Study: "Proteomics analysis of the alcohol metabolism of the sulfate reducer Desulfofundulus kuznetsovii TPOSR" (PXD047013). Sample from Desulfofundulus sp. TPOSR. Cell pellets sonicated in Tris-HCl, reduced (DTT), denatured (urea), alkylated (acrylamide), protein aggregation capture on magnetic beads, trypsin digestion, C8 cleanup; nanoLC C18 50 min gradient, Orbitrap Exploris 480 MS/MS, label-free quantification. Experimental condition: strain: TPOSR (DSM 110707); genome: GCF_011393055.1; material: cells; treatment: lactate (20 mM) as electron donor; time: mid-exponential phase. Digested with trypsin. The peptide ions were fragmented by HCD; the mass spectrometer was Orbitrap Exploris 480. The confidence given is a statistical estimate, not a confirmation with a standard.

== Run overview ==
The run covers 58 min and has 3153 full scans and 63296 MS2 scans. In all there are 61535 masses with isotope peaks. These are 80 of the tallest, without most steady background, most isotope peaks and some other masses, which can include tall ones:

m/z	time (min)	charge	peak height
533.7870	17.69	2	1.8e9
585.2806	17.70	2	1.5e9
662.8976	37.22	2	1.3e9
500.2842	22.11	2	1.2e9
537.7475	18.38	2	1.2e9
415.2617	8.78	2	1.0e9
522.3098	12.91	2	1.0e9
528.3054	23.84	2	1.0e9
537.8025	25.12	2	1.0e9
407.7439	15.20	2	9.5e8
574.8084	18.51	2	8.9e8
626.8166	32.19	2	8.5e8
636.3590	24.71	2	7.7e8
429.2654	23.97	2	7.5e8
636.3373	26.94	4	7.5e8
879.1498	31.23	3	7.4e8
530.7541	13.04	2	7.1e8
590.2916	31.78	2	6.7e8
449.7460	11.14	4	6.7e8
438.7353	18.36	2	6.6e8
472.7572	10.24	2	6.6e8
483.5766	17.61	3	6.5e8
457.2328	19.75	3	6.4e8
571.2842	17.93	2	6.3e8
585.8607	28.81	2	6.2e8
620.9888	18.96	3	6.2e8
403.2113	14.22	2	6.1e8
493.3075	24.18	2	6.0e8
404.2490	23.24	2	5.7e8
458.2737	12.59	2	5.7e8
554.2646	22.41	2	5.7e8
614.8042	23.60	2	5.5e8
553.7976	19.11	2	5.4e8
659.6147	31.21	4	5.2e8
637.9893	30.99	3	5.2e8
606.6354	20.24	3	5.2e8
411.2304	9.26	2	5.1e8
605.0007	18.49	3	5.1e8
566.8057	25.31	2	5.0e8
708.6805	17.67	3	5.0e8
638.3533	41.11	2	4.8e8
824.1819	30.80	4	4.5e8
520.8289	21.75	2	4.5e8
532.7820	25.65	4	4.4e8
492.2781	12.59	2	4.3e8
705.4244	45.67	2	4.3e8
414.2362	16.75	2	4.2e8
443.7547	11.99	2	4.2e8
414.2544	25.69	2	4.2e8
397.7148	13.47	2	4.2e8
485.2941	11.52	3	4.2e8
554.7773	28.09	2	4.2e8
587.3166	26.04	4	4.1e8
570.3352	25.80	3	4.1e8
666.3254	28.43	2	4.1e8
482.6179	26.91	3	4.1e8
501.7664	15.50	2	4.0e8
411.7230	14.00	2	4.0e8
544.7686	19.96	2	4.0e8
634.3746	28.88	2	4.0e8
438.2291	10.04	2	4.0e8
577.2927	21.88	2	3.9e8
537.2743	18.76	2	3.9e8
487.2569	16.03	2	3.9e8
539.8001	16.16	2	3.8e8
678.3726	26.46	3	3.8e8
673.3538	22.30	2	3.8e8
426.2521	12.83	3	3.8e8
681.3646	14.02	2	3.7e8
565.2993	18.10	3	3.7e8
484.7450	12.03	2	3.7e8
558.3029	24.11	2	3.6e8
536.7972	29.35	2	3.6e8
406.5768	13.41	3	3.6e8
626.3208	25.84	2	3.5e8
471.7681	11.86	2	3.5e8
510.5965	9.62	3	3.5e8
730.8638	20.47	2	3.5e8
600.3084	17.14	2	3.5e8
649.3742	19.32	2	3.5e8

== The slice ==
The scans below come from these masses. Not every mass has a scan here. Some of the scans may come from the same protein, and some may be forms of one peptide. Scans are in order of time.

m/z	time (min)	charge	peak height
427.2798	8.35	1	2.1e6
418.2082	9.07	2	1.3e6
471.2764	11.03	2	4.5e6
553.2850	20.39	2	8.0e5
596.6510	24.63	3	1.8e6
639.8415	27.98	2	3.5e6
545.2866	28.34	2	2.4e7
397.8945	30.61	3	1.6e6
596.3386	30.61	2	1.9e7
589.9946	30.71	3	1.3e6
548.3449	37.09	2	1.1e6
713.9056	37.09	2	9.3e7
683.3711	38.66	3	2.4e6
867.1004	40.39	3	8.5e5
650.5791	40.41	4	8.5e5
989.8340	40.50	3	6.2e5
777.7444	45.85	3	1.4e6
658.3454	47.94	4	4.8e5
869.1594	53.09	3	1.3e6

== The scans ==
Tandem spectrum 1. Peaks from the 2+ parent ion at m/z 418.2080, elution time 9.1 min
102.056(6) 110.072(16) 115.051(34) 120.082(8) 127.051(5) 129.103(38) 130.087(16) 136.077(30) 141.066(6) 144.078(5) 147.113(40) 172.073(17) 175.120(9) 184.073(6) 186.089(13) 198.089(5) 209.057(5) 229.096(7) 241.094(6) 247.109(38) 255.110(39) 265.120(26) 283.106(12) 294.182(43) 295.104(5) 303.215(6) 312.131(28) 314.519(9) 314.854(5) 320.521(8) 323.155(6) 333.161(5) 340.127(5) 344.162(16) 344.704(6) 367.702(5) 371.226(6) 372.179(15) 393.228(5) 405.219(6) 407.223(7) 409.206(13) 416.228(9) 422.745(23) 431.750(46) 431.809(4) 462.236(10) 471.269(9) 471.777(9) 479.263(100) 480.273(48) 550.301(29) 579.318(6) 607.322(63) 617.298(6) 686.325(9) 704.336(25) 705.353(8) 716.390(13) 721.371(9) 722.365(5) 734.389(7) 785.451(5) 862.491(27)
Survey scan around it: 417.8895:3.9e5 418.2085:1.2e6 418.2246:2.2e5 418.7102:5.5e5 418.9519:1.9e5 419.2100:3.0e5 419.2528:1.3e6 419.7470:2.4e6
Peptide call: GGNGAGQFK (prob. 99%)
Peak identities:
b2 115.05
Imm-F 120.08
y1-H2O 129.10
y1-NH3 130.09
y1 147.11
internal-GAG 186.09
b3 229.10
y2 294.18
b5-NH3 340.13
y3-NH3 405.22
precursor-H2O^2+ 409.21
y4-NH3 462.24
y4 479.26
y5 550.30
y6 607.32
y7-NH3 704.34
y7 721.37

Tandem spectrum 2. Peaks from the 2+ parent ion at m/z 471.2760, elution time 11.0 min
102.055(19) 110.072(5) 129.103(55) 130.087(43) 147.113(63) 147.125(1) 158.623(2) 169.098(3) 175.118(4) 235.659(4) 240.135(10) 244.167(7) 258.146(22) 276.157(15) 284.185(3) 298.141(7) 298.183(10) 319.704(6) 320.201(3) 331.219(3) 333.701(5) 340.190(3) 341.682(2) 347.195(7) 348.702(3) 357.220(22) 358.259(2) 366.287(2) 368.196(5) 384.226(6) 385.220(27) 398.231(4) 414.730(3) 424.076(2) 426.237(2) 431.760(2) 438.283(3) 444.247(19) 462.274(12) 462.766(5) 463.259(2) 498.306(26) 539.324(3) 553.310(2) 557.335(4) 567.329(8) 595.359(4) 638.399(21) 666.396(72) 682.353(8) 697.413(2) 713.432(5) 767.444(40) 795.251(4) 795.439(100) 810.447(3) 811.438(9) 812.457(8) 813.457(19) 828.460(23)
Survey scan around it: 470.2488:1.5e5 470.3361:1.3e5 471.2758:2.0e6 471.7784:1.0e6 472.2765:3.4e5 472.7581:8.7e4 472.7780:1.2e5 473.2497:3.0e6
Peptide call: IDRIPAEK (prob. 99%)
Peak identities:
Imm-E 102.06
y1-H2O 129.10
y1-NH3 130.09
y1 147.11
internal-PA 169.10
y2-H2O 258.15
y2 276.16
internal-PAE 298.14
b5^2+ 298.18
b6^2+ 333.70
y3 347.20
y6^2+ 357.22
b3-NH3 368.20
b3 385.22
y7^2+ 414.73
y4-H2O 426.24
internal-RIPA 438.28
y4 444.25
precursor-H2O^2+ 462.27
precursor-NH3^2+ 462.77
b4 498.31
y5-H2O 539.32
y5 557.34
b5 595.36
a6 638.40
b6 666.40
y6 713.43
a7 767.44
b7 795.44
y7-H2O 810.45
y7-NH3 811.44
y7 828.46

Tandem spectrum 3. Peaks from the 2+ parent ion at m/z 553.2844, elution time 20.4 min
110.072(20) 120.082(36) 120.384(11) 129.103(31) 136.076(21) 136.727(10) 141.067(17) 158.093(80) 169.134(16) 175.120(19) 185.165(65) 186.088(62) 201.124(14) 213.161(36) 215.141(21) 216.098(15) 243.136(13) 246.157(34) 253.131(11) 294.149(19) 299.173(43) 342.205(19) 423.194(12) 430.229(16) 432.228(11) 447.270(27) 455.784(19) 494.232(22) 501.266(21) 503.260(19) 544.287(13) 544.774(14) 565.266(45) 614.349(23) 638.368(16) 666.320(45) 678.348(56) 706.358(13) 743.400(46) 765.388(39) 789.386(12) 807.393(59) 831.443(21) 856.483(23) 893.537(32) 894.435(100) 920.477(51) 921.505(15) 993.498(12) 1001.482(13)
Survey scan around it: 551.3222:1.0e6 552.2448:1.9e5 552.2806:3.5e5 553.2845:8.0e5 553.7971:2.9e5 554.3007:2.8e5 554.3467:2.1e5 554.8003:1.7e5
Peptide call: NALELAAEM(+15.99)K (prob. 99%)
Peak identities:
y1-H2O 129.10
a2 158.09
b2 186.09
y2 294.15
b3 299.17
y3 423.19
y4-CH4SO 430.23
y4 494.23
y5-CH4SO 501.27
precursor-NH3^2+ 544.77
y5 565.27
y6-CH4SO 614.35
y6 678.35
y7-CH4SO 743.40
y7-H2O 789.39
y7 807.39
y8-CH4SO 856.48
y8 920.48

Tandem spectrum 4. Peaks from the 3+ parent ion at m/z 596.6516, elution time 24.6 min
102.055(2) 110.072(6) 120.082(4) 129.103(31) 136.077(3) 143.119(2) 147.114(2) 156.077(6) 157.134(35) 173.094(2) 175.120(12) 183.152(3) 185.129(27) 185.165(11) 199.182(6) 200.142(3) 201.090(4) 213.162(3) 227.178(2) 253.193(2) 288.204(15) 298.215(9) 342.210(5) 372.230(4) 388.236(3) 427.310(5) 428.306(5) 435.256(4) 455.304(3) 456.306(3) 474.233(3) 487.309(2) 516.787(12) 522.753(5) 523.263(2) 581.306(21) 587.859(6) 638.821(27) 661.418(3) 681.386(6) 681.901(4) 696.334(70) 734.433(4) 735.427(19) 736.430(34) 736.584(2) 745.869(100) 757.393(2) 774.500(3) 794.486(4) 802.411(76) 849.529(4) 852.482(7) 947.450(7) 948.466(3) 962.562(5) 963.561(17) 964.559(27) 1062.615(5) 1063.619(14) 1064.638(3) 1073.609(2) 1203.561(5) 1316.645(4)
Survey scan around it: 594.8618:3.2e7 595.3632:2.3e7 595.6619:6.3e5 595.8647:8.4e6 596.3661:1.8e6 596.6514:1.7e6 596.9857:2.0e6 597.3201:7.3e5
Peptide call: ALIVDDEYPARQELR (prob. 99%)
Peak identities:
Imm-E 102.06
Imm-Y 136.08
a2 157.13
y1 175.12
b2 185.13
internal-IV-CO 185.17
internal-LI-CO 199.18
internal-IV 213.16
internal-LI 227.18
y2 288.20
b3 298.22
y7^2+ 435.26
y8^2+ 516.79
y9^2+ 581.31
y10^2+ 638.82
y11^2+ 696.33
y12^2+ 745.87
y13^2+ 802.41

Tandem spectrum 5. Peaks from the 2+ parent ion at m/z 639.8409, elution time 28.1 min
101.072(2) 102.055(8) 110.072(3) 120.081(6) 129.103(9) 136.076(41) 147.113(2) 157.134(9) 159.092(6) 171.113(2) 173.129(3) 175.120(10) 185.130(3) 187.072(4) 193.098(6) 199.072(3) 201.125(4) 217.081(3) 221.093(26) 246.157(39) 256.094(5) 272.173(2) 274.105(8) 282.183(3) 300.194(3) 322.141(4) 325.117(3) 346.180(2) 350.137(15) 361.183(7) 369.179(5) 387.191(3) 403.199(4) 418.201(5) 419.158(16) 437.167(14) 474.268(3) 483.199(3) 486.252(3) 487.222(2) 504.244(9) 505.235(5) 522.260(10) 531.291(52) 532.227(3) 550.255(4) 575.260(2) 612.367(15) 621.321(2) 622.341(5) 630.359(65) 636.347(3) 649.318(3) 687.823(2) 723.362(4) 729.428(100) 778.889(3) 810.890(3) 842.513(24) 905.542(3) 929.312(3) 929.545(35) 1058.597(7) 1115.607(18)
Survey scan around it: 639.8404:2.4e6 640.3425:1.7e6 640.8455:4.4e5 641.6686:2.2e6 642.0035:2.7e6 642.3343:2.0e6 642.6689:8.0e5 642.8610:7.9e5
Peptide call: YGESIVVGIDAR (prob. 99%)
Peak identities:
Imm-E 102.06
Imm-Y 136.08
internal-GI 171.11
internal-SI-CO 173.13
y1 175.12
internal-GE 187.07
a2 193.10
internal-ES-H2O 199.07
internal-SI 201.13
internal-ES 217.08
b2 221.09
y2 246.16
internal-GES-H2O 256.09
internal-GES 274.11
internal-SIV-H2O 282.18
internal-SIV 300.19
a3 322.14
b3 350.14
y3 361.18
internal-GESI 387.19
b4-H2O 419.16
b4 437.17
y4 474.27
a5 522.26
y5 531.29
b5 550.26
y6 630.36
b6 649.32
y7 729.43
y8 842.51
y9 929.55
y10 1058.60
y11 1115.61

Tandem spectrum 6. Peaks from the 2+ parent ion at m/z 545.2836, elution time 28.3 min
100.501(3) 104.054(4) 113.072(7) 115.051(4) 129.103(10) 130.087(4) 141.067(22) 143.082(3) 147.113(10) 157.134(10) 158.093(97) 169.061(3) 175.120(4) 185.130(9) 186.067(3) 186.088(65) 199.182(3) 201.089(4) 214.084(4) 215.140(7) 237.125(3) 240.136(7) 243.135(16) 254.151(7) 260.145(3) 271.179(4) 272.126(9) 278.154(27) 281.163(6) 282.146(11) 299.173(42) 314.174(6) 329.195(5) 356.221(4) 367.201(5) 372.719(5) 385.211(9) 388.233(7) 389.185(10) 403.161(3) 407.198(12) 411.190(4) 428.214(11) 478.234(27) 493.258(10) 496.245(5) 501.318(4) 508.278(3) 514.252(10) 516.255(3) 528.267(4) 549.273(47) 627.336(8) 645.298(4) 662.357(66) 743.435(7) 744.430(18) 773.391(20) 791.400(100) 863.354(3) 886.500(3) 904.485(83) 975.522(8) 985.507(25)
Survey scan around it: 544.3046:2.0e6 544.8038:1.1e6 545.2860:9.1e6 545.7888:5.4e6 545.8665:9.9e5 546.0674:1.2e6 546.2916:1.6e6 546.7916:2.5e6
Against scan 3, this peptide measures about 16.00 Da lighter. Recurring here: scan 3's b2 and b3. Moved by the same mass: that scan's y2 to 278.15, y3 to 407.20, y4 to 478.23, y5 to 549.27, y6 to 662.36.
Peptide call: NALELAAEMK (prob. 90%)
Peak identities:
Imm-M 104.05
y1-H2O 129.10
y1-NH3 130.09
internal-AA 143.08
y1 147.11
internal-AL-CO 157.13
a2 158.09
b2-NH3 169.06
internal-AL 185.13
b2 186.09
internal-AE 201.09
internal-LE-CO 215.14
internal-LE 243.14
y2-H2O 260.15
a3 271.18
internal-AAE 272.13
y2 278.15
b3-H2O 281.16
b3-NH3 282.15
b3 299.17
internal-ALE 314.17
internal-LEL 356.22
internal-ELAA 385.21
y3-H2O 389.19
y3 407.20
b4-NH3 411.19
b4 428.21
y4 478.23
y5 549.27
y6 662.36
y7-H2O 773.39
y7 791.40
y8 904.49
y9 975.52

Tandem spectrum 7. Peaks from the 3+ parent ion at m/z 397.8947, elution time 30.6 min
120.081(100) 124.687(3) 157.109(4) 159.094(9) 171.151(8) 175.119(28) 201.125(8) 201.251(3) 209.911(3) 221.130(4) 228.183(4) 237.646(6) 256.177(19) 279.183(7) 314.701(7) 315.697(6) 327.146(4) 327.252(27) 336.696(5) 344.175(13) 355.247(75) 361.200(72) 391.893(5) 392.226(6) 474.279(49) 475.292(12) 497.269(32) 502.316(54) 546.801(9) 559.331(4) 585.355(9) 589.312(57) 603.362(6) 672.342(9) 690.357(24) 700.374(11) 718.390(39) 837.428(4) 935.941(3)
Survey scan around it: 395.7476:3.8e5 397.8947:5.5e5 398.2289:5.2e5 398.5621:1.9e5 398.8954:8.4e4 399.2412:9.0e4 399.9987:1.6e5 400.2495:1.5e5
Peptide call: RVVFTDIWR (prob. 99%)
Peak identities:
Imm-F 120.08
y1-H2O 157.11
Imm-W 159.09
y1 175.12
a2 228.18
y3^2+ 237.65
b2 256.18
a3 327.25
y2-NH3 344.18
b3 355.25
y2 361.20
precursor-H2O^3+ 391.89
precursor-H2O^3+ iso1 392.23
y3 474.28
b4 502.32
b5-H2O 585.36
y4 589.31
b5 603.36
y5-H2O 672.34
y5 690.36
b6-H2O 700.37
b6 718.39
y6 837.43

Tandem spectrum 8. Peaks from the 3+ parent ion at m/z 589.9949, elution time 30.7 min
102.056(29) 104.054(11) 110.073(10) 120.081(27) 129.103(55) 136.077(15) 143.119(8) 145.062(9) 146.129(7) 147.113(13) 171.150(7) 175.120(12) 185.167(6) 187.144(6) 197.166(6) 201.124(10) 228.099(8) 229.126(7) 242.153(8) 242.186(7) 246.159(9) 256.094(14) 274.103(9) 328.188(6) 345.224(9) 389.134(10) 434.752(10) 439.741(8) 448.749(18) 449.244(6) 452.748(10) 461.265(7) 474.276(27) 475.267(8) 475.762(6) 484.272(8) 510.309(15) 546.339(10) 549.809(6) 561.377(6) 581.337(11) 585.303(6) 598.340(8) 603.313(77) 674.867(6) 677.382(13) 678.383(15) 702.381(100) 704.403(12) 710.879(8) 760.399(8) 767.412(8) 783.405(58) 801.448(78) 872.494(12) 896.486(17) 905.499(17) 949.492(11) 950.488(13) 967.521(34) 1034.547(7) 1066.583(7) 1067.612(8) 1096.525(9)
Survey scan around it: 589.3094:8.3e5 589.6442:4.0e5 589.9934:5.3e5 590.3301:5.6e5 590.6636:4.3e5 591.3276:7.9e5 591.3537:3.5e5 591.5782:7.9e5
Peptide call: DGTLKGPNLAVVEEVAR (prob. 99%)
Peak identities:
Imm-E 102.06
a2 145.06
y1 175.12
y2-NH3 229.13
internal-LK 242.19
y2 246.16
b3-H2O 256.09
b3 274.10
internal-VVE 328.19
y3 345.22
b9-H2O^2+ 439.74
b9^2+ 448.75
y4 474.28
b10-H2O^2+ 475.27
b10-NH3^2+ 475.76
b10^2+ 484.27
y5-H2O 585.30
y5 603.31
y6 702.38
b8 783.41
y7 801.45
y8 872.49
b9 896.49
b10-H2O 949.49
b10-NH3 950.49
b10 967.52
b11 1066.58

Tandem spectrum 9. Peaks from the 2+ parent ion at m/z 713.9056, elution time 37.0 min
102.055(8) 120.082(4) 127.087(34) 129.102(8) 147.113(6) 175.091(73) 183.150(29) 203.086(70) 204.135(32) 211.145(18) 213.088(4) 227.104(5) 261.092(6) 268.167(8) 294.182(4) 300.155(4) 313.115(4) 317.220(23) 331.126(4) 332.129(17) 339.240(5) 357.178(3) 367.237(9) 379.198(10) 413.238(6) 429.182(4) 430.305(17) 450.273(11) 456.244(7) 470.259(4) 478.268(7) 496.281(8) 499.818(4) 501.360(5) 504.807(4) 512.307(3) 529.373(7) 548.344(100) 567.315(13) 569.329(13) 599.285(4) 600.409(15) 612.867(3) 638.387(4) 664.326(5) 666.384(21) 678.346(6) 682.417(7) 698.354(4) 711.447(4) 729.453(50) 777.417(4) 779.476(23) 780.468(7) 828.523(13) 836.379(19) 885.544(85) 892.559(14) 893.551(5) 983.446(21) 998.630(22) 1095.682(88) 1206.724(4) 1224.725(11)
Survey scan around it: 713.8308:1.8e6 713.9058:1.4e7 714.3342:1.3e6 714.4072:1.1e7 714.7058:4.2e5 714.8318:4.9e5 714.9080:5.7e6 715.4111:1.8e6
Peptide call: AMEPLGVEAVIIGK (prob. 99%)
Peak identities:
Imm-E 102.06
y1-H2O 129.10
y1 147.11
a2 175.09
internal-PL-CO 183.15
b2 203.09
y2 204.14
internal-PL 211.15
internal-EP 227.10
internal-ME 261.09
internal-PLG 268.17
internal-VEA 300.16
y3 317.22
b3 332.13
internal-GVEA 357.18
internal-PLGV 367.24
internal-EAVI 413.24
b4 429.18
y4 430.31
internal-PLGVE 496.28
y10^2+ 499.82
y5 529.37
y11^2+ 548.34
internal-PLGVEA 567.32
b6 599.29
y6 600.41
y12^2+ 612.87
b7 698.35
y7-H2O 711.45
y7 729.45
y8 828.52
y9 885.54
y10 998.63
y11 1095.68
y12-H2O 1206.72
y12 1224.73

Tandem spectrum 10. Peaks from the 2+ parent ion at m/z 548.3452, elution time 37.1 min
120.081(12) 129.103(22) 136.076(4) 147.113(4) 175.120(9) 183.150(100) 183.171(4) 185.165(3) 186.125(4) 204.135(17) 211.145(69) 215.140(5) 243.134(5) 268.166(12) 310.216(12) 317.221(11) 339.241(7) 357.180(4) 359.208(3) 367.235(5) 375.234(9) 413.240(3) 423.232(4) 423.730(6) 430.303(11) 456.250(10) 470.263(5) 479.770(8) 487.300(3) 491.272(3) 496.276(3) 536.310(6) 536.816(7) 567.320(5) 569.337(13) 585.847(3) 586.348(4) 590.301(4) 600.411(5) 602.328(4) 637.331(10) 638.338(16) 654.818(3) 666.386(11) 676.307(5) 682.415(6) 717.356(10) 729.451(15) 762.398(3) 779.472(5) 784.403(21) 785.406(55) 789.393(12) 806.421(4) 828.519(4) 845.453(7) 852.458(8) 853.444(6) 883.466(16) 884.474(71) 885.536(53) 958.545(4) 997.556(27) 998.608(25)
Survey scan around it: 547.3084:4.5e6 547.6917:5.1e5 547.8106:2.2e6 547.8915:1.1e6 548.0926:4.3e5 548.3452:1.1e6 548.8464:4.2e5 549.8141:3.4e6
Relative to scan 9, the neutral mass is about 331.12 Da lighter. The two peak together, so the shorter may have broken off the longer in the ion source. Recurring here: scan 9's y1, y2, y3, y4, y6, y7, y8 and y9. Moved by the same mass: that scan's b6 to 268.17 (b3 here), b7 to 367.24 (b4 here).
Peptide call: PLGVEAVIIGK (prob. 99%)
Peak identities:
y1-H2O 129.10
y1 147.11
a2 183.15
y2-H2O 186.13
y2 204.14
b2 211.15
b3 268.17
y3 317.22
a4 339.24
internal-GVEA 357.18
b4 367.24
internal-EAVI 413.24
y4 430.30
b5 496.28
b6 567.32
y6 600.41
b7 666.39
y7 729.45
b8 779.47
y8 828.52
y9 885.54

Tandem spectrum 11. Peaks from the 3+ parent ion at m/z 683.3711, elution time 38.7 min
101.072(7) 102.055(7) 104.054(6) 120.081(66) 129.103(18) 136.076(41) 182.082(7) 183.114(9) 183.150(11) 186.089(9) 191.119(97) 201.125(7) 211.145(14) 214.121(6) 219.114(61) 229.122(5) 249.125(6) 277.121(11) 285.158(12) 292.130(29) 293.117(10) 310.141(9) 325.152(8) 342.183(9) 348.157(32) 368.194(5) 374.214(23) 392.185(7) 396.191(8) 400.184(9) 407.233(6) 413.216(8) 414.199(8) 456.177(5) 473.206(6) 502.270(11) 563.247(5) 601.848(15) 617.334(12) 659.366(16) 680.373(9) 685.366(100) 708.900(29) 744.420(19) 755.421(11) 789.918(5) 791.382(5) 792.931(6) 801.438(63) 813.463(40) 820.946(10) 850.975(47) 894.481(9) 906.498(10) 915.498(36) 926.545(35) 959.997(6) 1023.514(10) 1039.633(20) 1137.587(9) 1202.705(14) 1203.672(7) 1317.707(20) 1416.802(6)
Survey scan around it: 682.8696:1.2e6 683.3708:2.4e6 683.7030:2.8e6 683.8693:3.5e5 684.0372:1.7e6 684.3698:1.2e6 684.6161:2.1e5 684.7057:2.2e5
Peptide call: AFEVNAVDYLLKPVDQAR (prob. 99%)
Peak identities:
Imm-Q 101.07
Imm-E 102.06
Imm-F 120.08
Imm-Y 136.08
internal-NA 186.09
a2 191.12
internal-EV-CO 201.13
internal-VN 214.12
b2 219.11
internal-EV 229.12
internal-FE-CO 249.13
internal-FE 277.12
internal-VNA 285.16
b3 348.16
y3 374.21
internal-DYL 392.19
internal-NAVD 400.18
y7^2+ 407.23
internal-EVNA 414.20
y10^2+ 601.85
y11^2+ 659.37
y6 685.37
y12^2+ 708.90
y13^2+ 744.42
y14-NH3^2+ 792.93
y14^2+ 801.44
y7 813.46
y15^2+ 850.98
y16-H2O^2+ 906.50
y16^2+ 915.50
y8 926.55
y9 1039.63
y10 1202.71
y12 1416.80

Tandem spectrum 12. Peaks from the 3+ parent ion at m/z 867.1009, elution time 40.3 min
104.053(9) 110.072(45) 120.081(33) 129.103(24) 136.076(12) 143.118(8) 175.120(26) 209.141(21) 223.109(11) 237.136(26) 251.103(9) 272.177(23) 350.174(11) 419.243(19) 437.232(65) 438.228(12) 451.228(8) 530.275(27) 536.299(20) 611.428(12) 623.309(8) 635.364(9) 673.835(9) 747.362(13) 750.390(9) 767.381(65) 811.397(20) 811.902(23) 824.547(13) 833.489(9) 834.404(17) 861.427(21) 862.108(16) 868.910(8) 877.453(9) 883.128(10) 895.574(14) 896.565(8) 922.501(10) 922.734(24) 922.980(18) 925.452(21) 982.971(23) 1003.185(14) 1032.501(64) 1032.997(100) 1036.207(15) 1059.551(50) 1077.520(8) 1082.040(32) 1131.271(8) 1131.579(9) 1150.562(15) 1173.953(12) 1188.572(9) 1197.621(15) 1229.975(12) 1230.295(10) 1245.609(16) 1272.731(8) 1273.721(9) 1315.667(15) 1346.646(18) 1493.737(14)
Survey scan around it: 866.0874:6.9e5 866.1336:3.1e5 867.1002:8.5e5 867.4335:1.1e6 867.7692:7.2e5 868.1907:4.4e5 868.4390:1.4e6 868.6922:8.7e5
Peptide call: WLHVVDLDGAFTGEPKNWDMIR (prob. 99%)
Peak identities:
Imm-M 104.05
Imm-H 110.07
Imm-F 120.08
y1 175.12
internal-HV-CO 209.14
internal-HV 237.14
a2 272.18
y3 419.24
b3 437.23
internal-HVVD 451.23
y8^2+ 530.28
b4 536.30
y10^2+ 623.31
b5 635.36
y11^2+ 673.84
y12^2+ 747.36
b6 750.39
y20^3+ 767.38
y14^2+ 811.40
y14^2+ iso1 811.90
y6 834.40
precursor-NH3^3+ 861.43
y15^2+ 868.91
y16^2+ 925.45
y17^2+ 982.97
y18^2+ 1032.50
y18^2+ iso1 1033.00
y8 1059.55
y19^2+ 1082.04
y20^2+ 1150.56
y9 1188.57
y10 1245.61
y11 1346.65
y12 1493.74

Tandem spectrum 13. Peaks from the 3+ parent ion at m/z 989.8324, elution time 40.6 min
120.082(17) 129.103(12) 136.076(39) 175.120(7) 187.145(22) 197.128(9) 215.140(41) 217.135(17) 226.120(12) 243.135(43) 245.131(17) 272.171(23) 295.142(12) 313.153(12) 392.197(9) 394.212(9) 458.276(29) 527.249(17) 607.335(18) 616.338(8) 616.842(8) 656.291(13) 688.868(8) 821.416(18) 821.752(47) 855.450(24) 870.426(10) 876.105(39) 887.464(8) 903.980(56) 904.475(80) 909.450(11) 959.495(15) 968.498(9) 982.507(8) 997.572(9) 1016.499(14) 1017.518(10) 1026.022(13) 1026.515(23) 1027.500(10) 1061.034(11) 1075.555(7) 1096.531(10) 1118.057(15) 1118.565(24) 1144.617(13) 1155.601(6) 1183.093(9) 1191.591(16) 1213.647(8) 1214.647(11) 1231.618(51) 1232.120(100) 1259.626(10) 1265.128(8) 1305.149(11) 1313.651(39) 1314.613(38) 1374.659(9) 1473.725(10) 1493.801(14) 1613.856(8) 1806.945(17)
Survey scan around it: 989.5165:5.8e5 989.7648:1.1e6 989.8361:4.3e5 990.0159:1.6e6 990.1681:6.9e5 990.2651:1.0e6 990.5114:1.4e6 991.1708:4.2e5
Peptide call: EIVPFFNGTYNLVVDDKENSEVPVSR (prob. 99%)
Peak identities:
Imm-F 120.08
Imm-Y 136.08
y1 175.12
a2 215.14
b2 243.14
internal-PFF 392.20
y4 458.28
y23^3+ 876.11
y8 887.46
y9 1016.50
y19^2+ 1061.03
y20^2+ 1118.06
y20^2+ iso1 1118.57
y21^2+ 1191.59
y11 1259.63
y22^2+ 1265.13
y23-NH3^2+ 1305.15
y23^2+ 1313.65
y12 1374.66
y13 1473.73

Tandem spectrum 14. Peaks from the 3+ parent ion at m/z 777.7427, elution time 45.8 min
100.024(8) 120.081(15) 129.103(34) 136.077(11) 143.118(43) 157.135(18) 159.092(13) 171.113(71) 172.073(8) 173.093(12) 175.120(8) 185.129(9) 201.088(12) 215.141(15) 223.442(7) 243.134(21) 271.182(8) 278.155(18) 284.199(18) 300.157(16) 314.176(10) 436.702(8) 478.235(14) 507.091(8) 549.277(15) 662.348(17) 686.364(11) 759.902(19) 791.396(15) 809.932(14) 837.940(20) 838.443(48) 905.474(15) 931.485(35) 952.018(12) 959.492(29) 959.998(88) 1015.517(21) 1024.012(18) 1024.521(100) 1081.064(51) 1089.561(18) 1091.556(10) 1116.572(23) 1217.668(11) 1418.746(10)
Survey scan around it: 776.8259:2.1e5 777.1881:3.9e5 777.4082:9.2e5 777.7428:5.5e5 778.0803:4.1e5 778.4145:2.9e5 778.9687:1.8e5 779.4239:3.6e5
Peptide call: no reliable match

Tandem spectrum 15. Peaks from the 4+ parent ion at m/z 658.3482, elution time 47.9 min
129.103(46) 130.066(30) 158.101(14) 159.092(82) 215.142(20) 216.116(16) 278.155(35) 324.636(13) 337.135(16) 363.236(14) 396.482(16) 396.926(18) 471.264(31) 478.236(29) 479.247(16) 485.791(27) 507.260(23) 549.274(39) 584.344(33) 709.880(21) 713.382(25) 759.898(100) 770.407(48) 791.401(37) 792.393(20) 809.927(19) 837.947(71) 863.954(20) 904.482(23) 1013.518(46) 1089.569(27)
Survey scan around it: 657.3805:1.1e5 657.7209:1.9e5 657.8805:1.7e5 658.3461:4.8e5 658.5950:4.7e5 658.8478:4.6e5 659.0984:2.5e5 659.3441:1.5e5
Against scan 6, this peptide measures about 1540.81 Da heavier. Shared peaks include that scan's y2, y4, y5, y7 and y8.
Peptide call: N(+0.98)GKVAIEGWGVTAEKNALELAAEMK (prob. 95%)
Peak identities:
y1-H2O 129.10
Imm-W 159.09
y2 278.16
b5 471.26
y4 478.24
b10^2+ 507.26
y5 549.27
b6 584.34
b7 713.38
y14^2+ 759.90
b8 770.41
y7 791.40
y16^2+ 837.95
b17^2+ 863.95
y8 904.48
b10 1013.52
y10 1089.57

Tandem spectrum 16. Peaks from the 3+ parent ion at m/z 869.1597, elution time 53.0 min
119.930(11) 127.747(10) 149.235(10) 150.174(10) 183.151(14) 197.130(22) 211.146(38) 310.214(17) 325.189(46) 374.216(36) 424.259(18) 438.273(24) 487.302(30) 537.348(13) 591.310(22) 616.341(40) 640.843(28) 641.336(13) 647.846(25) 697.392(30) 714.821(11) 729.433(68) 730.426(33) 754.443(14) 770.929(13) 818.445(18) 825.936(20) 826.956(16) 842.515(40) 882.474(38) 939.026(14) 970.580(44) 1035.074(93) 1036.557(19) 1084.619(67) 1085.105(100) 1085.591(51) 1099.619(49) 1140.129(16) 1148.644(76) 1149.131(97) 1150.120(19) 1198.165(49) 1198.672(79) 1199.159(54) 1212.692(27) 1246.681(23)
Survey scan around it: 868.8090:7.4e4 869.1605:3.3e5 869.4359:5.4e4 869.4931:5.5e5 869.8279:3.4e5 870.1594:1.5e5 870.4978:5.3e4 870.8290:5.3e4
Peptide call: IPVQVGGGIRDMAVIEQLLELGAAR (prob. 99%)
Peak identities:
a2 183.15
internal-PV 197.13
b2 211.15
b3 310.21
internal-PVQ 325.19
y4 374.22
internal-PVQV 424.26
b4 438.27
y5 487.30
b5 537.35
y6 616.34
b13^2+ 647.85
b14^2+ 697.39
y7 729.43
b16^2+ 818.45
y8 842.52
b17^2+ 882.47
b18^2+ 939.03
y9 970.58
y20^2+ 1035.07
y21^2+ 1084.62
y10 1099.62
y22-NH3^2+ 1140.13
y22^2+ 1148.64
y23^2+ 1198.17
y23^2+ iso1 1198.67
y11 1212.69
y24^2+ 1246.68

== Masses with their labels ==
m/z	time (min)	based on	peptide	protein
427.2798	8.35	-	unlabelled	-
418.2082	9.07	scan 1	GGNGAGQFK	Stage 0 sporulation protein A homolog (A0A1M6ANN2)
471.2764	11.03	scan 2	IDRIPAEK	Stage 0 sporulation protein A homolog (A0A1M6ANN2)
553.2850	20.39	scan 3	NALELAAEM(+15.99)K	hisA
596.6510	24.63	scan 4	ALIVDDEYPARQELR	Stage 0 sporulation protein A homolog (A0A1M6ANN2)
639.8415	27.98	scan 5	YGESIVVGIDAR	hisA
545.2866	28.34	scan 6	NALELAAEMK	hisA
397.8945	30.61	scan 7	RVVFTDIWR	hisA
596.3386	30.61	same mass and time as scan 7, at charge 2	RVVFTDIWR	hisA
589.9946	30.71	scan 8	DGTLKGPNLAVVEEVAR	hisA
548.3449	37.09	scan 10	PLGVEAVIIGK	hisA
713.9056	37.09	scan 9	AMEPLGVEAVIIGK	hisA
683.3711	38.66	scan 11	AFEVNAVDYLLKPVDQAR	Stage 0 sporulation protein A homolog (A0A1M6ANN2)
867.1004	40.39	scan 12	WLHVVDLDGAFTGEPKNWDMIR	hisA
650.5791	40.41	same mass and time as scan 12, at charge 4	WLHVVDLDGAFTGEPKNWDMIR	hisA
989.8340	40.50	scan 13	EIVPFFNGTYNLVVDDKENSEVPVSR	Stage 0 sporulation protein A homolog (A0A1M6ANN2)
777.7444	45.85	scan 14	unlabelled	-
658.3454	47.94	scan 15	N(+0.98)GKVAIEGWGVTAEKNALELAAEMK	hisA
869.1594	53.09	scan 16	IPVQVGGGIRDMAVIEQLLELGAAR	hisA

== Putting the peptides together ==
- Scans 1, 2, 4, 11 and 13: 5 peptides of Stage 0 sporulation protein A homolog (SAMN02745219_00214, A0A1M6ANN2, Desulfofundulus thermosubterraneus). These scans cover residues 5-19, 92-109, 143-159 and 224-249 of its 261 residues.
- Scans 3, 5, 6, 7, 8, 9, 10, 12, 15 and 16: 9 peptides of 1-(5-phosphoribosyl)-5-[(5-phosphoribosylamino)methylideneamino] imidazole-4-carboxamide isomerase (hisA, A0A1M6IUJ5, Desulfofundulus thermosubterraneus). These scans cover residues 46-67, 75-99, 120-156, 162-187 and 210-223 of its 248 residues.